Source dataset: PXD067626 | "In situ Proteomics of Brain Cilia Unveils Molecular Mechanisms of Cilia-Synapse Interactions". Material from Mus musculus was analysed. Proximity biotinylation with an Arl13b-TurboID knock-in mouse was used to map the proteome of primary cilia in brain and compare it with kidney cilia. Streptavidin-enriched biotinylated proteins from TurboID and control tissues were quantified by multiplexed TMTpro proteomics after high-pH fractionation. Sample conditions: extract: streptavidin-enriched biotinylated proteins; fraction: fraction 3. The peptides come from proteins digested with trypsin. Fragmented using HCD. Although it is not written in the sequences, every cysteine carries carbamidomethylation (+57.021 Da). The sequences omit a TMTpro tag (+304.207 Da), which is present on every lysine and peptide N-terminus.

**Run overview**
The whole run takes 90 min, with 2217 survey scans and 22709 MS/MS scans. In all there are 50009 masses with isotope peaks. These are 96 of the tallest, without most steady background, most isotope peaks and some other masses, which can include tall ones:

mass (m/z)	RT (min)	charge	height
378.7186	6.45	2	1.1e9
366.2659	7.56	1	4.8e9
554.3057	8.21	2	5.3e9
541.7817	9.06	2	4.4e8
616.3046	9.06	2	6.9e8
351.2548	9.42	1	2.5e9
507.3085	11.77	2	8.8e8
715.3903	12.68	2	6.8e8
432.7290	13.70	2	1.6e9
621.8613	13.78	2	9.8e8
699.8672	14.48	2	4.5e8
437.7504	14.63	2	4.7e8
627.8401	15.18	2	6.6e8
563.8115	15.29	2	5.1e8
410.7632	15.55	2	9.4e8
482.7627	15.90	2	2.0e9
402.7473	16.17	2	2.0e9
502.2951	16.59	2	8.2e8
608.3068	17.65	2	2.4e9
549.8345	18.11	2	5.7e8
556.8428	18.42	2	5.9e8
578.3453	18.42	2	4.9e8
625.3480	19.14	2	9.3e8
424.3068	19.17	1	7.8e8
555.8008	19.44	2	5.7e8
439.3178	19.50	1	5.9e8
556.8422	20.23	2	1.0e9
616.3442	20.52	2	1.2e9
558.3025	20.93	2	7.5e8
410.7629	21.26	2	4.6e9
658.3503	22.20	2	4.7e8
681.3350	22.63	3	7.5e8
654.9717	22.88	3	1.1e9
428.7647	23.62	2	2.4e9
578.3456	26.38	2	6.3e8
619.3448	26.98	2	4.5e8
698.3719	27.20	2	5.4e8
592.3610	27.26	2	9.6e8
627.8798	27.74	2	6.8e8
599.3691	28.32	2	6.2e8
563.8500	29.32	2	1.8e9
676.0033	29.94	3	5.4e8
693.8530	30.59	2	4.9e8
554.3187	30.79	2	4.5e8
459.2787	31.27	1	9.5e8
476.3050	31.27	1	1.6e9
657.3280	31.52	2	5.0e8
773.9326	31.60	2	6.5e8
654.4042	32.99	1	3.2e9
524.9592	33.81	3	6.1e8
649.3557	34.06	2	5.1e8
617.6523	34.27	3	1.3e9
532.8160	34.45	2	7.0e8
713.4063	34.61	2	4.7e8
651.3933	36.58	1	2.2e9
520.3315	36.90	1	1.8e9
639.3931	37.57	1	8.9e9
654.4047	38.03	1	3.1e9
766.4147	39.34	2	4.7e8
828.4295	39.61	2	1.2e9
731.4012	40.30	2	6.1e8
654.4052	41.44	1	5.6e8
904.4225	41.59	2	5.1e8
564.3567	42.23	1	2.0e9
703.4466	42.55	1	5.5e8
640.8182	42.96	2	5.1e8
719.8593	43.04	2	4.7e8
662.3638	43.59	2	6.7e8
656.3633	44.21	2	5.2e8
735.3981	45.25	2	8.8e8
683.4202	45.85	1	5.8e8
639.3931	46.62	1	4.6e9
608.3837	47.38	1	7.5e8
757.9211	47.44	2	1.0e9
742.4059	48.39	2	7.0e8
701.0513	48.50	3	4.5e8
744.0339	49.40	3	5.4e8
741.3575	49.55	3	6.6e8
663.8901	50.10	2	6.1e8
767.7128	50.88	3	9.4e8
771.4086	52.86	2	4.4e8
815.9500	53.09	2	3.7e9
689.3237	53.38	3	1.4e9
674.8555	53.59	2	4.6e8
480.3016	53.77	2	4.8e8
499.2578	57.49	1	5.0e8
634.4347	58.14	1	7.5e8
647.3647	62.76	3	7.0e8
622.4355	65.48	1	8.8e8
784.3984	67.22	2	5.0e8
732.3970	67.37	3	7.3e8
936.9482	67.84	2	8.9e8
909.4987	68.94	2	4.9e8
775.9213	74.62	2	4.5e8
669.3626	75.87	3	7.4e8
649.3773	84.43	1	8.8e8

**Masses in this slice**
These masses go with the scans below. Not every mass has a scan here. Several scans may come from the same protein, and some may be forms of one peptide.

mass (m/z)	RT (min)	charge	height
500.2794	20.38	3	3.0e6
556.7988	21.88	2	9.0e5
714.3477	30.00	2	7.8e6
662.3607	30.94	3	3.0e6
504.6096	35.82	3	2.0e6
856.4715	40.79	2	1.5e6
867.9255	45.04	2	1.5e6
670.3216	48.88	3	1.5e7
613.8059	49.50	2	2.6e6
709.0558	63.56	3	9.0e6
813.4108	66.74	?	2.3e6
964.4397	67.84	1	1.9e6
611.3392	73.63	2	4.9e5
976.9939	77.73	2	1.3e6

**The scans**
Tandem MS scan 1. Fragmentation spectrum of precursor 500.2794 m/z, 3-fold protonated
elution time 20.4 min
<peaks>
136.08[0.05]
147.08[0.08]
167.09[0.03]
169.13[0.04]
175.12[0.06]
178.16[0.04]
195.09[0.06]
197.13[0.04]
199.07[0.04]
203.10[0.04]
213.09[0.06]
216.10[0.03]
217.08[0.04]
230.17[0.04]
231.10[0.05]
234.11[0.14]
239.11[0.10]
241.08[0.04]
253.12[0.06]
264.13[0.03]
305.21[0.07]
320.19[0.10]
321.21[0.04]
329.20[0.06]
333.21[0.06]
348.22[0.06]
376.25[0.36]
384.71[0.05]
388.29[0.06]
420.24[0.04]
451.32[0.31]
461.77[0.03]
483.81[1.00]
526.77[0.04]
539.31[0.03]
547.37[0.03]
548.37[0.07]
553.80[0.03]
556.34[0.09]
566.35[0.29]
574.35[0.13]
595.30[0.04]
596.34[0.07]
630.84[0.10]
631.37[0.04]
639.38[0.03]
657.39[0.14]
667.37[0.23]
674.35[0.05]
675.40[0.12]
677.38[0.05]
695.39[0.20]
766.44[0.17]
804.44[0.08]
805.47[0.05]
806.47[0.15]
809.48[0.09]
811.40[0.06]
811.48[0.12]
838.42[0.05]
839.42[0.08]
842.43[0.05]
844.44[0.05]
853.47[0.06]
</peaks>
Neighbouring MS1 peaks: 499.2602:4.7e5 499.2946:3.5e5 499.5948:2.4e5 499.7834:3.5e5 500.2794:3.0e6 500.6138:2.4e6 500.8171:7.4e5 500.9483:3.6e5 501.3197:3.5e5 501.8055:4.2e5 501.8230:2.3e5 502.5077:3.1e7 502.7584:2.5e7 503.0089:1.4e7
Fragment ions: 451.32 [y1 +K]; 566.35 [y2 +D]; 695.39 [y3 +E]; 376.25 [b1 +A]; 574.35 [b3 +PT]; 675.40 [b4 +T]; 804.44 [b5 +E]; 677.38 [y3-H2O]; 556.34 [b3-H2O]; 657.39 [b4-H2O]; 305.21 [tag ion]
Assignment: APTTEEDK (prob. 99%)
Protein: Eukaryotic translation initiation factor 3 subunit C (Eif3c, Q8R1B4)

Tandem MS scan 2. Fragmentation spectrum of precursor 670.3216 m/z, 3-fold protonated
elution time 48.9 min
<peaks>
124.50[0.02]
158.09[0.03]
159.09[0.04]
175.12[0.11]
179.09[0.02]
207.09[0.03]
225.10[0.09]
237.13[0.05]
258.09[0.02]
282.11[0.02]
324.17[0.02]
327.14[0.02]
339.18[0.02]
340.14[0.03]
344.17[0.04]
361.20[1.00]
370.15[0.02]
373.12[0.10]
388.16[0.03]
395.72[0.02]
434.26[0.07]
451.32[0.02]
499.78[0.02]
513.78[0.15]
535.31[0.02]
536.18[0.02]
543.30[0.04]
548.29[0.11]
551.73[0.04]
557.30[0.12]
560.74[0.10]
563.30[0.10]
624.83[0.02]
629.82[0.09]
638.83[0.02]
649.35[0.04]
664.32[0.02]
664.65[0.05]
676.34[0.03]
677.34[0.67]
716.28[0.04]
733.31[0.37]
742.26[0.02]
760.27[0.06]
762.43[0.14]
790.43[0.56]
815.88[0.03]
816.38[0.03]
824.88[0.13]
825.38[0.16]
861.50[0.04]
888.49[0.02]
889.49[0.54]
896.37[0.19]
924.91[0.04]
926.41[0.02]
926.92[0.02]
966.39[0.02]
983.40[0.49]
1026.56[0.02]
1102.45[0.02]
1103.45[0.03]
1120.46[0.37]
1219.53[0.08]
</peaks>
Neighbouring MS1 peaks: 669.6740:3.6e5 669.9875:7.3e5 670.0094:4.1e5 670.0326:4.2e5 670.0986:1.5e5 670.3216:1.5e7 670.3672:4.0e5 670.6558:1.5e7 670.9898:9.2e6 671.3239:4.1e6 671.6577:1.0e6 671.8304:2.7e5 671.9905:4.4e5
Fragment ions: 175.12 [y1 +R]; 361.20 [y2 +W]; 733.31 [y5 +PCD]; 896.37 [y6 +Y]; 983.40 [y7 +S]; 1120.46 [y8 +H]; 560.74 [y8^2]; 1219.53 [y9 +V]; 434.26 [b1 +E]; 563.30 [b2 +E]; 677.34 [b3 +N]; 790.43 [b4 +I]; 889.49 [b5 +V]; 1026.56 [b6 +H]; 513.78 [b6^2]; 557.30 [b7^2 +S]; 638.83 [b8^2 +Y]; 824.88 [b11^2 +PCD]; 158.09 [y1-NH3]; 344.17 [y2-NH3]; 716.28 [y5-NH3]; 1102.45 [y8-H2O]; 551.73 [y8-H2O^2]; 548.29 [b7-H2O^2]; 629.82 [b8-H2O^2]; 815.88 [b11-H2O^2]; 535.31 [a2]; 649.35 [a3]; 762.43 [a4]; 861.50 [a5]; 664.32 [precursor-H2O^3]; 664.65 [precursor-NH3^3]; 207.09 [internal HS-H2O]; 225.10 [internal HS]; 237.13 [internal VH]; 258.09 [internal PC]; 324.17 [internal VHS]; 370.15 [internal HSY-H2O]; 373.12 [internal PCD]; 388.16 [internal HSY]; 536.18 [internal YPCD]; 159.09 [imm(W)]; 816.38 [b11-H2O^2 13C]; 825.38 [b11^2 13C]; 1103.45 [y8-H2O 13C]
Assignment: EENIVHSYPCDWR (prob. 99%)
Protein: Isoleucine--tRNA ligase, mitochondrial (Iars2, Q8BIJ6)

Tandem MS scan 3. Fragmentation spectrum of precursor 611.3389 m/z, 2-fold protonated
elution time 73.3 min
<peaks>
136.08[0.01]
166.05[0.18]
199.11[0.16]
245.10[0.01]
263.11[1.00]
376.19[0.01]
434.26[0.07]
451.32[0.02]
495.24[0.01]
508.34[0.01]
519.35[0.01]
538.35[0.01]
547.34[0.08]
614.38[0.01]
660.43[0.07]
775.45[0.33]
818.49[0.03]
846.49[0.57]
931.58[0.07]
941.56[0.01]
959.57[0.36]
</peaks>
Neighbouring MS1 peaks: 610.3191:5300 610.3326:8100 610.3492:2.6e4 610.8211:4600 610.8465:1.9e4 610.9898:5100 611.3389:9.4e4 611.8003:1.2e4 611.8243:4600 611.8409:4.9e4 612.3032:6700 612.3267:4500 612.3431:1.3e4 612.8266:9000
Fragment ions: 166.05 [y1 +M[Oxidation]]; 263.11 [y2 +P]; 376.19 [y3 +L]; 434.26 [b1 +E]; 547.34 [b2 +L]; 660.43 [b3 +L]; 775.45 [b4 +D]; 846.49 [b5 +A]; 959.57 [b6 +L]; 199.11 [y2-CH4SO]; 245.10 [y2-H2O]; 941.56 [b6-H2O]; 519.35 [a2]; 818.49 [a5]; 931.58 [a6]
Assignment: ELLDALPM[Oxidation] (prob. 99%)
Protein: Ganglioside-induced differentiation-associated protein 1-like 1 (Gdap1l1, Q8VE33)

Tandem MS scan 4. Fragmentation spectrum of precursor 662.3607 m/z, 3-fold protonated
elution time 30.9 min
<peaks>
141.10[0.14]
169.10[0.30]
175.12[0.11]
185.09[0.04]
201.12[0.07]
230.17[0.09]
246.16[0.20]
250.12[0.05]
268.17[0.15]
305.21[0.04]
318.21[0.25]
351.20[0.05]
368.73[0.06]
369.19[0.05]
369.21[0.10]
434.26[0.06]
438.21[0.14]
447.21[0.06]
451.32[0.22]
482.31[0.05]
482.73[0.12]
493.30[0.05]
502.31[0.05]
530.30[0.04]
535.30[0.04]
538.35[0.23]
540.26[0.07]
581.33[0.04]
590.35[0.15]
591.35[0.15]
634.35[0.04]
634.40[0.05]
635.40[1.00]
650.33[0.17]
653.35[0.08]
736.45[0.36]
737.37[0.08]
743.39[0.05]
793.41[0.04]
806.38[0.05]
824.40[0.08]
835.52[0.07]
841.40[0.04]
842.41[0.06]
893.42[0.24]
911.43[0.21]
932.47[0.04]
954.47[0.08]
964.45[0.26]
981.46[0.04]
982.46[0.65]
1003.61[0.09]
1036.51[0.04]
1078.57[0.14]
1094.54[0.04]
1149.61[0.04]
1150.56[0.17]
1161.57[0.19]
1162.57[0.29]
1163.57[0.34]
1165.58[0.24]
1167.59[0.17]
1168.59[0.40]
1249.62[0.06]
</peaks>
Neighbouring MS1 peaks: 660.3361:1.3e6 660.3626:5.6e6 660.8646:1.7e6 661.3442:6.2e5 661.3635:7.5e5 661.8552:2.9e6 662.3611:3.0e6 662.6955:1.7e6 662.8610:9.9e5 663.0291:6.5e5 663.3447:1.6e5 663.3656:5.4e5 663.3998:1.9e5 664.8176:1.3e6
Fragment ions: 451.32 [y1 +K]; 538.35 [y2 +S]; 635.40 [y3 +P]; 318.21 [y3^2]; 736.45 [y4 +T]; 368.73 [y4^2]; 835.52 [y5 +V]; 1003.61 [y7 +PA]; 502.31 [y7^2]; 434.26 [b1 +E]; 535.30 [b2 +T]; 650.33 [b3 +D]; 737.37 [b4 +S]; 824.40 [b5 +S]; 911.43 [b6 +S]; 982.46 [b7 +A]; 1150.56 [b9 +PA]; 1249.62 [b10 +V]; 493.30 [y7-H2O^2]; 806.38 [b5-H2O]; 893.42 [b6-H2O]; 964.45 [b7-H2O]; 954.47 [a7]; 141.10 [internal AP-CO]; 169.10 [internal AP]; 185.09 [internal PS]; 201.12 [internal VT]; 268.17 [internal PAV]; 369.21 [internal PAVT]; 305.21 [tag ion]
Assignment: ETDSSSAPAVTPSK (prob. 99%)
Protein: Ubiquitin carboxyl-terminal hydrolase 14 (Usp14, Q9JMA1)

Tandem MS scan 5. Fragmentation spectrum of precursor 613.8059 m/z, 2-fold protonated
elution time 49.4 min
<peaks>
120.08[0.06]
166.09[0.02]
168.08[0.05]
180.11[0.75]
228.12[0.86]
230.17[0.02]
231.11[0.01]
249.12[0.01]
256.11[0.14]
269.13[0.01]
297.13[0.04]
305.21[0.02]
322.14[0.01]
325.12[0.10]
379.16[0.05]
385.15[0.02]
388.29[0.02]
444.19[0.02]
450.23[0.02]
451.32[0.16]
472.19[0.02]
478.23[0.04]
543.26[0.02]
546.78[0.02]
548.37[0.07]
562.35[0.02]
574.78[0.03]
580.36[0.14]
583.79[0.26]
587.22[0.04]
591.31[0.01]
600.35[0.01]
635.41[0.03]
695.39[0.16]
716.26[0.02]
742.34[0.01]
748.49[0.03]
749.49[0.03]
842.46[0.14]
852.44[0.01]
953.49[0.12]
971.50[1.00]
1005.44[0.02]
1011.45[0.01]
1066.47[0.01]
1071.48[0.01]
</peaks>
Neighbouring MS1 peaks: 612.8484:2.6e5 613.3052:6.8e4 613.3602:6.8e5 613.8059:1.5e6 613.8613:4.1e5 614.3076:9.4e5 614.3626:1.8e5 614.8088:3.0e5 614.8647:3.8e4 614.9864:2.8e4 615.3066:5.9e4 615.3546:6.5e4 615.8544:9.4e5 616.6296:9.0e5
Fragment ions: no ion series assigned
Assignment: not identified

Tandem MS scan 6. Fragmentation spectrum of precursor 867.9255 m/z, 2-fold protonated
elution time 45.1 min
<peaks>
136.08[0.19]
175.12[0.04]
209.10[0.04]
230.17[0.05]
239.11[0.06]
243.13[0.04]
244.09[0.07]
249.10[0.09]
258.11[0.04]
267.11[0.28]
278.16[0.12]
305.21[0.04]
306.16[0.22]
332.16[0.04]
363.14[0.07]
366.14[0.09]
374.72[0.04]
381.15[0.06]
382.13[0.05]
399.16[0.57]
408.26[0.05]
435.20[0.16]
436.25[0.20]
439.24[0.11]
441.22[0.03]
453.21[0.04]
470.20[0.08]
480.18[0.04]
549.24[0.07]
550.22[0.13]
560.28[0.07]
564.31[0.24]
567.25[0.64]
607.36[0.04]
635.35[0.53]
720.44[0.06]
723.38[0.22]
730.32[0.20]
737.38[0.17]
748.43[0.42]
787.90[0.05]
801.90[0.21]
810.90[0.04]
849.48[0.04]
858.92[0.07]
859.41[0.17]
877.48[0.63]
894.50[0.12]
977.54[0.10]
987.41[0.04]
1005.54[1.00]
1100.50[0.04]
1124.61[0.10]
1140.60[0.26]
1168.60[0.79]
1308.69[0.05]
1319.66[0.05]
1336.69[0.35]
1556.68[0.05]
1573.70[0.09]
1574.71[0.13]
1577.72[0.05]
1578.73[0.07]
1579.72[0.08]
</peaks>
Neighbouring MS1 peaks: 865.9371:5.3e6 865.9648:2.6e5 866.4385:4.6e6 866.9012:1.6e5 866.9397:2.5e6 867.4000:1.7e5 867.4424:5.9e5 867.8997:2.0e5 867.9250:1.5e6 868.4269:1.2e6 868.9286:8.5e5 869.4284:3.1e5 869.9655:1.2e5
Fragment ions: 399.16 [y3 +HEN]; 470.20 [y4 +A]; 567.25 [y5 +P]; 730.32 [y6 +Y]; 987.41 [y8 +EQ]; 1100.50 [y9 +L]; 436.25 [b1 +M]; 564.31 [b2 +Q]; 635.35 [b3 +A]; 748.43 [b4 +L]; 877.48 [b5 +E]; 1005.54 [b6 +Q]; 1168.60 [b7 +Y]; 1336.69 [b9 +PA]; 737.38 [b10^2 +H]; 801.90 [b11^2 +E]; 244.09 [y2-H2O]; 381.15 [y3-H2O]; 382.13 [y3-NH3]; 549.24 [y5-H2O]; 550.22 [y5-NH3]; 1319.66 [b9-NH3]; 408.26 [a1]; 607.36 [a3]; 720.44 [a4]; 849.48 [a5]; 977.54 [a6]; 1140.60 [a7]; 1308.69 [a9]; 858.92 [precursor-H2O^2]; 859.41 [precursor-NH3^2]; 209.10 [internal AH]; 239.11 [internal HE-CO]; 243.13 [internal LE]; 249.10 [internal HE-H2O]; 258.11 [internal EQ]; 267.11 [internal HE]; 306.16 [internal PAH]; 332.16 [internal YPA]; 435.20 [internal PAHE]; 136.08 [imm(Y)]; 305.21 [tag ion]
Assignment: MQALEQYPAHEN (prob. 99%)
Protein: mRNA cap guanine-N(7) methyltransferase (Rnmt, Q9D0L8)

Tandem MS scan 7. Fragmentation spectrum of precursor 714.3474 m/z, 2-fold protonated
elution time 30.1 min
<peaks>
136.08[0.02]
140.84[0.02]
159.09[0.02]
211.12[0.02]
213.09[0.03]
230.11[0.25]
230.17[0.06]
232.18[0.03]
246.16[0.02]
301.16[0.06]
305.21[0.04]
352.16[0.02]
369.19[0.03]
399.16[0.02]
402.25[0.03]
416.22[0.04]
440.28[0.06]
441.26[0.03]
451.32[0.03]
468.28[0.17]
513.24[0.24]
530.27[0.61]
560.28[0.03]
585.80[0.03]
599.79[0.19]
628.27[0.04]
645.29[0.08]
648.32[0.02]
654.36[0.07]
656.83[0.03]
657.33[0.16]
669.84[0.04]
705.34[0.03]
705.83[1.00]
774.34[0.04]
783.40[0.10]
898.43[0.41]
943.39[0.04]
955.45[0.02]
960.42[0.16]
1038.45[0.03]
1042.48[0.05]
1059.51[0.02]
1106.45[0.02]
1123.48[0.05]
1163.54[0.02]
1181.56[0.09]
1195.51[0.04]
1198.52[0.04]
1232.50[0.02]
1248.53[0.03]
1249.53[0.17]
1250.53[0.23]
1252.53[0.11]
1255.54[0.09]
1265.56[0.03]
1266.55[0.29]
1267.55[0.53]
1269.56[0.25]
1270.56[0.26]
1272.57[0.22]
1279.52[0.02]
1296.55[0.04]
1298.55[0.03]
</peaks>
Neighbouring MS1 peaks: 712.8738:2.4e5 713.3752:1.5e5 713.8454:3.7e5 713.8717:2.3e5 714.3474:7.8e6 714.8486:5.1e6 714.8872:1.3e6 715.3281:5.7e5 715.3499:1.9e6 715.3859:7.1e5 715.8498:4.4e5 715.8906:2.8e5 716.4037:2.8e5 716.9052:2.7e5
Fragment ions: 230.11 [y2 +PN]; 530.27 [y5 +GSR]; 645.29 [y6 +D]; 774.34 [y7 +E]; 960.42 [y8 +W]; 468.28 [b1 +Y]; 654.36 [b2 +W]; 783.40 [b3 +E]; 898.43 [b4 +D]; 955.45 [b5 +G]; 1042.48 [b6 +S]; 599.79 [b7^2 +R]; 648.32 [b8^2 +P]; 213.09 [y2-NH3]; 369.19 [y3-NH3]; 513.24 [y5-NH3]; 628.27 [y6-NH3]; 943.39 [y8-NH3]; 1181.56 [b7-NH3]; 440.28 [a1]; 705.34 [precursor-H2O^2]; 705.83 [precursor-NH3^2]; 301.16 [internal GSR]; 136.08 [imm(Y)]; 159.09 [imm(W)]; 305.21 [tag ion]
Assignment: YWEDGSRPN (prob. 99%)
Protein: Ganglioside-induced differentiation-associated protein 1-like 1 (Gdap1l1, Q8VE33)

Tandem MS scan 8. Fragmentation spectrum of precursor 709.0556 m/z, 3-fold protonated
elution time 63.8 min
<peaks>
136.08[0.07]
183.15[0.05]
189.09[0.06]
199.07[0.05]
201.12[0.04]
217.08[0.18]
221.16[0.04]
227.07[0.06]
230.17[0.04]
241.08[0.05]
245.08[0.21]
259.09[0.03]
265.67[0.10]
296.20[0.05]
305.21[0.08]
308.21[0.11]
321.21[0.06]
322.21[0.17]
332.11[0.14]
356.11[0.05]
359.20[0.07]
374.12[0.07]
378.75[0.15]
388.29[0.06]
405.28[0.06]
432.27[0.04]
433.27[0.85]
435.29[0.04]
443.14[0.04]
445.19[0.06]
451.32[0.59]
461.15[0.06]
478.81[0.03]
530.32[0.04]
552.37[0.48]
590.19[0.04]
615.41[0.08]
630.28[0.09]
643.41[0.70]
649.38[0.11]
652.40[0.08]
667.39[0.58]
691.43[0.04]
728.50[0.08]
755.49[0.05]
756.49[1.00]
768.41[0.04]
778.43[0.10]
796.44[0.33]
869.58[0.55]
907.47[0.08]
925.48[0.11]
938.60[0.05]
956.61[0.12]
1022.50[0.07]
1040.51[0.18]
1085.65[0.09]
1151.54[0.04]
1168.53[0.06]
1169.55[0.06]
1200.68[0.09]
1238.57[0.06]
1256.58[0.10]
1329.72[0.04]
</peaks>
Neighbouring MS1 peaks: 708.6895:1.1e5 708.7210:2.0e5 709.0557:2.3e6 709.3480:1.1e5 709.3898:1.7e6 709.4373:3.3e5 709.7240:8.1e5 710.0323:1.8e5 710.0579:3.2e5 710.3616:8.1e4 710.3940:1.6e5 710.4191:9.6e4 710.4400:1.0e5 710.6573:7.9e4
Fragment ions: 451.32 [y1 +K]; 552.37 [y2 +T]; 667.39 [y3 +D]; 796.44 [y4 +E]; 925.48 [y5 +E]; 1040.51 [y6 +D]; 1169.55 [y7 +E]; 1256.58 [y8 +S]; 433.27 [b1 +Q]; 530.32 [b2 +P]; 643.41 [b3 +L]; 756.49 [b4 +L]; 869.58 [b5 +L]; 956.61 [b6 +S]; 1085.65 [b7 +E]; 1200.68 [b8 +D]; 1329.72 [b9 +E]; 649.38 [y3-H2O]; 778.43 [y4-H2O]; 907.47 [y5-H2O]; 1022.50 [y6-H2O]; 1151.54 [y7-H2O]; 1238.57 [y8-H2O]; 938.60 [b6-H2O]; 405.28 [a1]; 615.41 [a3]; 728.50 [a4]; 189.09 [internal SE-CO]; 199.07 [internal SE-H2O]; 201.12 [internal LS]; 217.08 [internal SE]; 227.07 [internal ED-H2O]; 241.08 [internal EE-H2O]; 245.08 [internal ED]; 259.09 [internal EE]; 332.11 [internal SED]; 356.11 [internal EDE-H2O]; 374.12 [internal EDE]; 445.19 [internal LSED]; 461.15 [internal SEDE]; 305.21 [tag ion]
Assignment: QPLLLSEDEEDTK (prob. 99%)
Protein: Eukaryotic translation initiation factor 3 subunit C (Eif3c, Q8R1B4)

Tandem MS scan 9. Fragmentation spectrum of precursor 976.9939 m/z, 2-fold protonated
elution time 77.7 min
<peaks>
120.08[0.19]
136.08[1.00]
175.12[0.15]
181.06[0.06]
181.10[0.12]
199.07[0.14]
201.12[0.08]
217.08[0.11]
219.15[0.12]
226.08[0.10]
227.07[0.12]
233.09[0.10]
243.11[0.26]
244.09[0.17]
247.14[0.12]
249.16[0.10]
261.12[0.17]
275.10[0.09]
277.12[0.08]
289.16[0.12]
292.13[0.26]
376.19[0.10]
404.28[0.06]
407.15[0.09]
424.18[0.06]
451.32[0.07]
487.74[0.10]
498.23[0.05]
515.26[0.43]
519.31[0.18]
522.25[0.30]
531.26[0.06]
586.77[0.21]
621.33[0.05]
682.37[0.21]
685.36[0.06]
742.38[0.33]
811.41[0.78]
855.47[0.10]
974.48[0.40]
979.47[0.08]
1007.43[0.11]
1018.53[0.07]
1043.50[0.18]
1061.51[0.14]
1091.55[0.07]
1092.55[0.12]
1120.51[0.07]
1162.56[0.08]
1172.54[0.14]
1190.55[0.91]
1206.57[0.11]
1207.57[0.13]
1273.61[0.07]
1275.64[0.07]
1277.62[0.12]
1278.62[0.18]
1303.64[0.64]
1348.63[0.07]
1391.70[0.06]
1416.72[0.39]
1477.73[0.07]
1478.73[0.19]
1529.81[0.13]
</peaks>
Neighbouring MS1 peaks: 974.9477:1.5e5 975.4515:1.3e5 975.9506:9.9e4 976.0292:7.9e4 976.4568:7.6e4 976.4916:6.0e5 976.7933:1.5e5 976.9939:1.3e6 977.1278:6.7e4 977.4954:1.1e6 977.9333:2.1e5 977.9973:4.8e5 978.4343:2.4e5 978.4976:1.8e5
Fragment ions: 261.12 [y2 +QN]; 424.18 [y3 +Y]; 404.28 [b1 +V]; 519.31 [b2 +D]; 682.37 [b3 +Y]; 811.41 [b4 +E]; 974.48 [b5 +Y]; 1061.51 [b6 +S]; 1190.55 [b7 +E]; 1303.64 [b8 +L]; 1416.72 [b9 +L]; 1529.81 [b10 +L]; 243.11 [y2-H2O]; 244.09 [y2-NH3]; 407.15 [y3-NH3]; 1043.50 [b6-H2O]; 1172.54 [b7-H2O]; 1162.56 [a7]; 1275.64 [a8]; 199.07 [internal SE-H2O]; 217.08 [internal SE]; 292.13 [internal YQ]; 136.08 [imm(Y)]
Assignment: VDYEYSELLLYQN (prob. 99%)
Protein: N-alpha-acetyltransferase 15, NatA auxiliary subunit (Naa15, Q80UM3)

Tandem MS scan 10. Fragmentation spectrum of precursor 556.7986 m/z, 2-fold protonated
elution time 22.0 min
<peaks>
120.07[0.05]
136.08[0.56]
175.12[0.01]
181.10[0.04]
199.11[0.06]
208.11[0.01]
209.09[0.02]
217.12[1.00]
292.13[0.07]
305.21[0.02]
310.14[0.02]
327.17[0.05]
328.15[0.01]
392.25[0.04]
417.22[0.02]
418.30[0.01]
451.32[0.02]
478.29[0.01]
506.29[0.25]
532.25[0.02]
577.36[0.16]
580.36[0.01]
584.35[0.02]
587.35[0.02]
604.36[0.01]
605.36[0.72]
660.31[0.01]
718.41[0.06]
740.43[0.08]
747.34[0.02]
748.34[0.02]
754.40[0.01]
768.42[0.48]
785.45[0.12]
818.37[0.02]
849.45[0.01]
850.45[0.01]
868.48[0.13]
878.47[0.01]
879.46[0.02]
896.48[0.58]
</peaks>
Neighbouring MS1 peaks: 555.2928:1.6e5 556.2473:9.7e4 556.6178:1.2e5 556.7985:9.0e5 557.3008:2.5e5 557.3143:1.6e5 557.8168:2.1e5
Fragment ions: 120.07 [y1 +T]; 217.12 [y2 +P]; 392.25 [b1 +S]; 506.29 [b2 +N]; 605.36 [b3 +V]; 768.42 [b4 +Y]; 896.48 [b5 +Q]; 199.11 [y2-H2O]; 327.17 [y3-H2O]; 328.15 [y3-NH3]; 587.35 [b3-H2O]; 878.47 [b5-H2O]; 879.46 [b5-NH3]; 478.29 [a2]; 577.36 [a3]; 740.43 [a4]; 868.48 [a5]; 292.13 [internal YQ]; 136.08 [imm(Y)]; 305.21 [tag ion]
Assignment: SNVYQPT (prob. 99%)
Protein: G-protein coupled receptor family C group 5 member B (Gprc5b, Q923Z0)

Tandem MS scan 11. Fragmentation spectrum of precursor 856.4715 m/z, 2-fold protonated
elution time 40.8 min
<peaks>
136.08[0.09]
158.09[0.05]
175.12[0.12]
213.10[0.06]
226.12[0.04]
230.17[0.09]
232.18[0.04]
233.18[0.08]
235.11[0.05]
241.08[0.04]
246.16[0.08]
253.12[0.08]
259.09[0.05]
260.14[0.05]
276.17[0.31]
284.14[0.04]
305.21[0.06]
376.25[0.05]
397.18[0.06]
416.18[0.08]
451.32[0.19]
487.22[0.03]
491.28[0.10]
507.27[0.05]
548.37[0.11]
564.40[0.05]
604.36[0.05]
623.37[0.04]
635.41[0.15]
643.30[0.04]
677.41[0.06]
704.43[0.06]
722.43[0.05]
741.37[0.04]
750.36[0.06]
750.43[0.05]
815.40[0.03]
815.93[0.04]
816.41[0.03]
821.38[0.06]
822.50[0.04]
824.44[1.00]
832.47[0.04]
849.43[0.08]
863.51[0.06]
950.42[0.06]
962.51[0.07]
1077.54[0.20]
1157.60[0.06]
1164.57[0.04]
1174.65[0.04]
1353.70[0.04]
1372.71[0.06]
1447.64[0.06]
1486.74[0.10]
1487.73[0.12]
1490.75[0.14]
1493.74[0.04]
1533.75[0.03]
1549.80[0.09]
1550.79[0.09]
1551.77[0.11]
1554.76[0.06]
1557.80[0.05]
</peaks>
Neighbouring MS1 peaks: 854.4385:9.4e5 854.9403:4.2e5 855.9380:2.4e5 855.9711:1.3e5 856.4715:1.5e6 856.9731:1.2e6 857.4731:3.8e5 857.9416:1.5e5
Fragment ions: 451.32 [y1 +K]; 548.37 [y2 +P]; 635.41 [y3 +S]; 750.43 [y4 +D]; 863.51 [y5 +L]; 507.27 [b2 +SD]; 750.36 [b4 +EN]; 849.43 [b5 +V]; 962.51 [b6 +L]; 1077.54 [b7 +D]; 1164.57 [b8 +S]; 305.21 [tag ion]
Assignment: SDENVLDSPK (prob. 99%)
Protein: Bridge-like lipid transfer protein family member 1 (Bltp1, A2AAE1)

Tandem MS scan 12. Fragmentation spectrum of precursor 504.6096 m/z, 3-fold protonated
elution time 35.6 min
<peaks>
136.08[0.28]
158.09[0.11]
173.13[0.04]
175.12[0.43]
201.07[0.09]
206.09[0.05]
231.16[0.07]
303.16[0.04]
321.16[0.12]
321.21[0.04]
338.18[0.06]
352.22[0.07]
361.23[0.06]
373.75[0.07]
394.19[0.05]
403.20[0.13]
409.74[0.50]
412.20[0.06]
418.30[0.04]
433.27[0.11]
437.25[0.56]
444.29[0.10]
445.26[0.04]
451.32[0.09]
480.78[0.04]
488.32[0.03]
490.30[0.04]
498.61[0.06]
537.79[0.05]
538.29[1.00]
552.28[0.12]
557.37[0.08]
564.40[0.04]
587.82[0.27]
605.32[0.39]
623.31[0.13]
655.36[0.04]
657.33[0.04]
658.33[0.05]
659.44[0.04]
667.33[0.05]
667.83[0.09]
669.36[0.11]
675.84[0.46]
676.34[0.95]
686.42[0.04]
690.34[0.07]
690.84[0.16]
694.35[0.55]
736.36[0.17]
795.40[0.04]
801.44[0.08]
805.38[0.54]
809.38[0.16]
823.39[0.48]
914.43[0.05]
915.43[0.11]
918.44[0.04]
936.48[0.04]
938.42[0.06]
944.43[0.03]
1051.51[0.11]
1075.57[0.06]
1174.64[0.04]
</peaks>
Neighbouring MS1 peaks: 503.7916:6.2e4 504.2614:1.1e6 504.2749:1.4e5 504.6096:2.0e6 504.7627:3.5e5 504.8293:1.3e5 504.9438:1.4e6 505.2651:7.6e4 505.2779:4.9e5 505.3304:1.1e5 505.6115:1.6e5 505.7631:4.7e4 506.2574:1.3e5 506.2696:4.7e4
Fragment ions: 175.12 [y1 +R]; 338.18 [y2 +Y]; 437.25 [y3 +V]; 552.28 [y4 +D]; 623.31 [y5 +A]; 694.35 [y6 +A]; 809.38 [y7 +D]; 938.42 [y8 +E]; 1051.51 [y9 +L]; 231.16 [b1^2 +R]; 352.22 [b3^2 +LE]; 409.74 [b4^2 +D]; 445.26 [b5^2 +A]; 480.78 [b6^2 +A]; 1075.57 [b7 +D]; 538.29 [b7^2]; 1174.64 [b8 +V]; 587.82 [b8^2]; 669.36 [b9^2 +Y]; 158.09 [y1-NH3]; 321.16 [y2-NH3]; 676.34 [y6-H2O]; 557.37 [b2-NH3]; 686.42 [b3-NH3]; 801.44 [b4-NH3]; 498.61 [precursor-H2O^3]; 136.08 [imm(Y)]
Assignment: RLEDAADVYR (prob. 99%)
Protein: N-alpha-acetyltransferase 15, NatA auxiliary subunit (Naa15, Q80UM3)

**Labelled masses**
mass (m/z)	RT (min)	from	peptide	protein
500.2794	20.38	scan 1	APTTEEDK	Eif3c
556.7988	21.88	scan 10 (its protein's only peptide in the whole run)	SNVYQPT	Gprc5b (rests on one peptide)
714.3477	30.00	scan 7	YWEDGSRPN	Gdap1l1
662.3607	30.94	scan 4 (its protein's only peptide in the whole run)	ETDSSSAPAVTPSK	Usp14 (rests on one peptide)
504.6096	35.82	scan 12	RLEDAADVYR	Naa15
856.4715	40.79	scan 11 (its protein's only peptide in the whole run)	SDENVLDSPK	Bltp1 (rests on one peptide)
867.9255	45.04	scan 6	MQALEQYPAHEN	Rnmt
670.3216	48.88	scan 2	EENIVHSYPCDWR	Iars2
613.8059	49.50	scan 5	unlabelled	-
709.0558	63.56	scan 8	QPLLLSEDEEDTK	Eif3c
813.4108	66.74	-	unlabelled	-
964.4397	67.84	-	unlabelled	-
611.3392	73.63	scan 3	ELLDALPM[Oxidation]	Gdap1l1
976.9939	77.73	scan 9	VDYEYSELLLYQN	Naa15

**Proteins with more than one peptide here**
- Scans 1 and 8: 2 peptides of Eukaryotic translation initiation factor 3 subunit C (Eif3c, Q8R1B4). These scans cover residues 34-46 and 258-265 of its 911 residues.
- Scans 3 and 7: 2 peptides of Ganglioside-induced differentiation-associated protein 1-like 1 (Gdap1l1, Q8VE33). These scans cover residues 150-157 and 292-300 of its 370 residues.
- Scans 9 and 12: 2 peptides of N-alpha-acetyltransferase 15, NatA auxiliary subunit (Naa15, Q80UM3). These scans cover residues 185-197 and 239-248 of its 865 residues.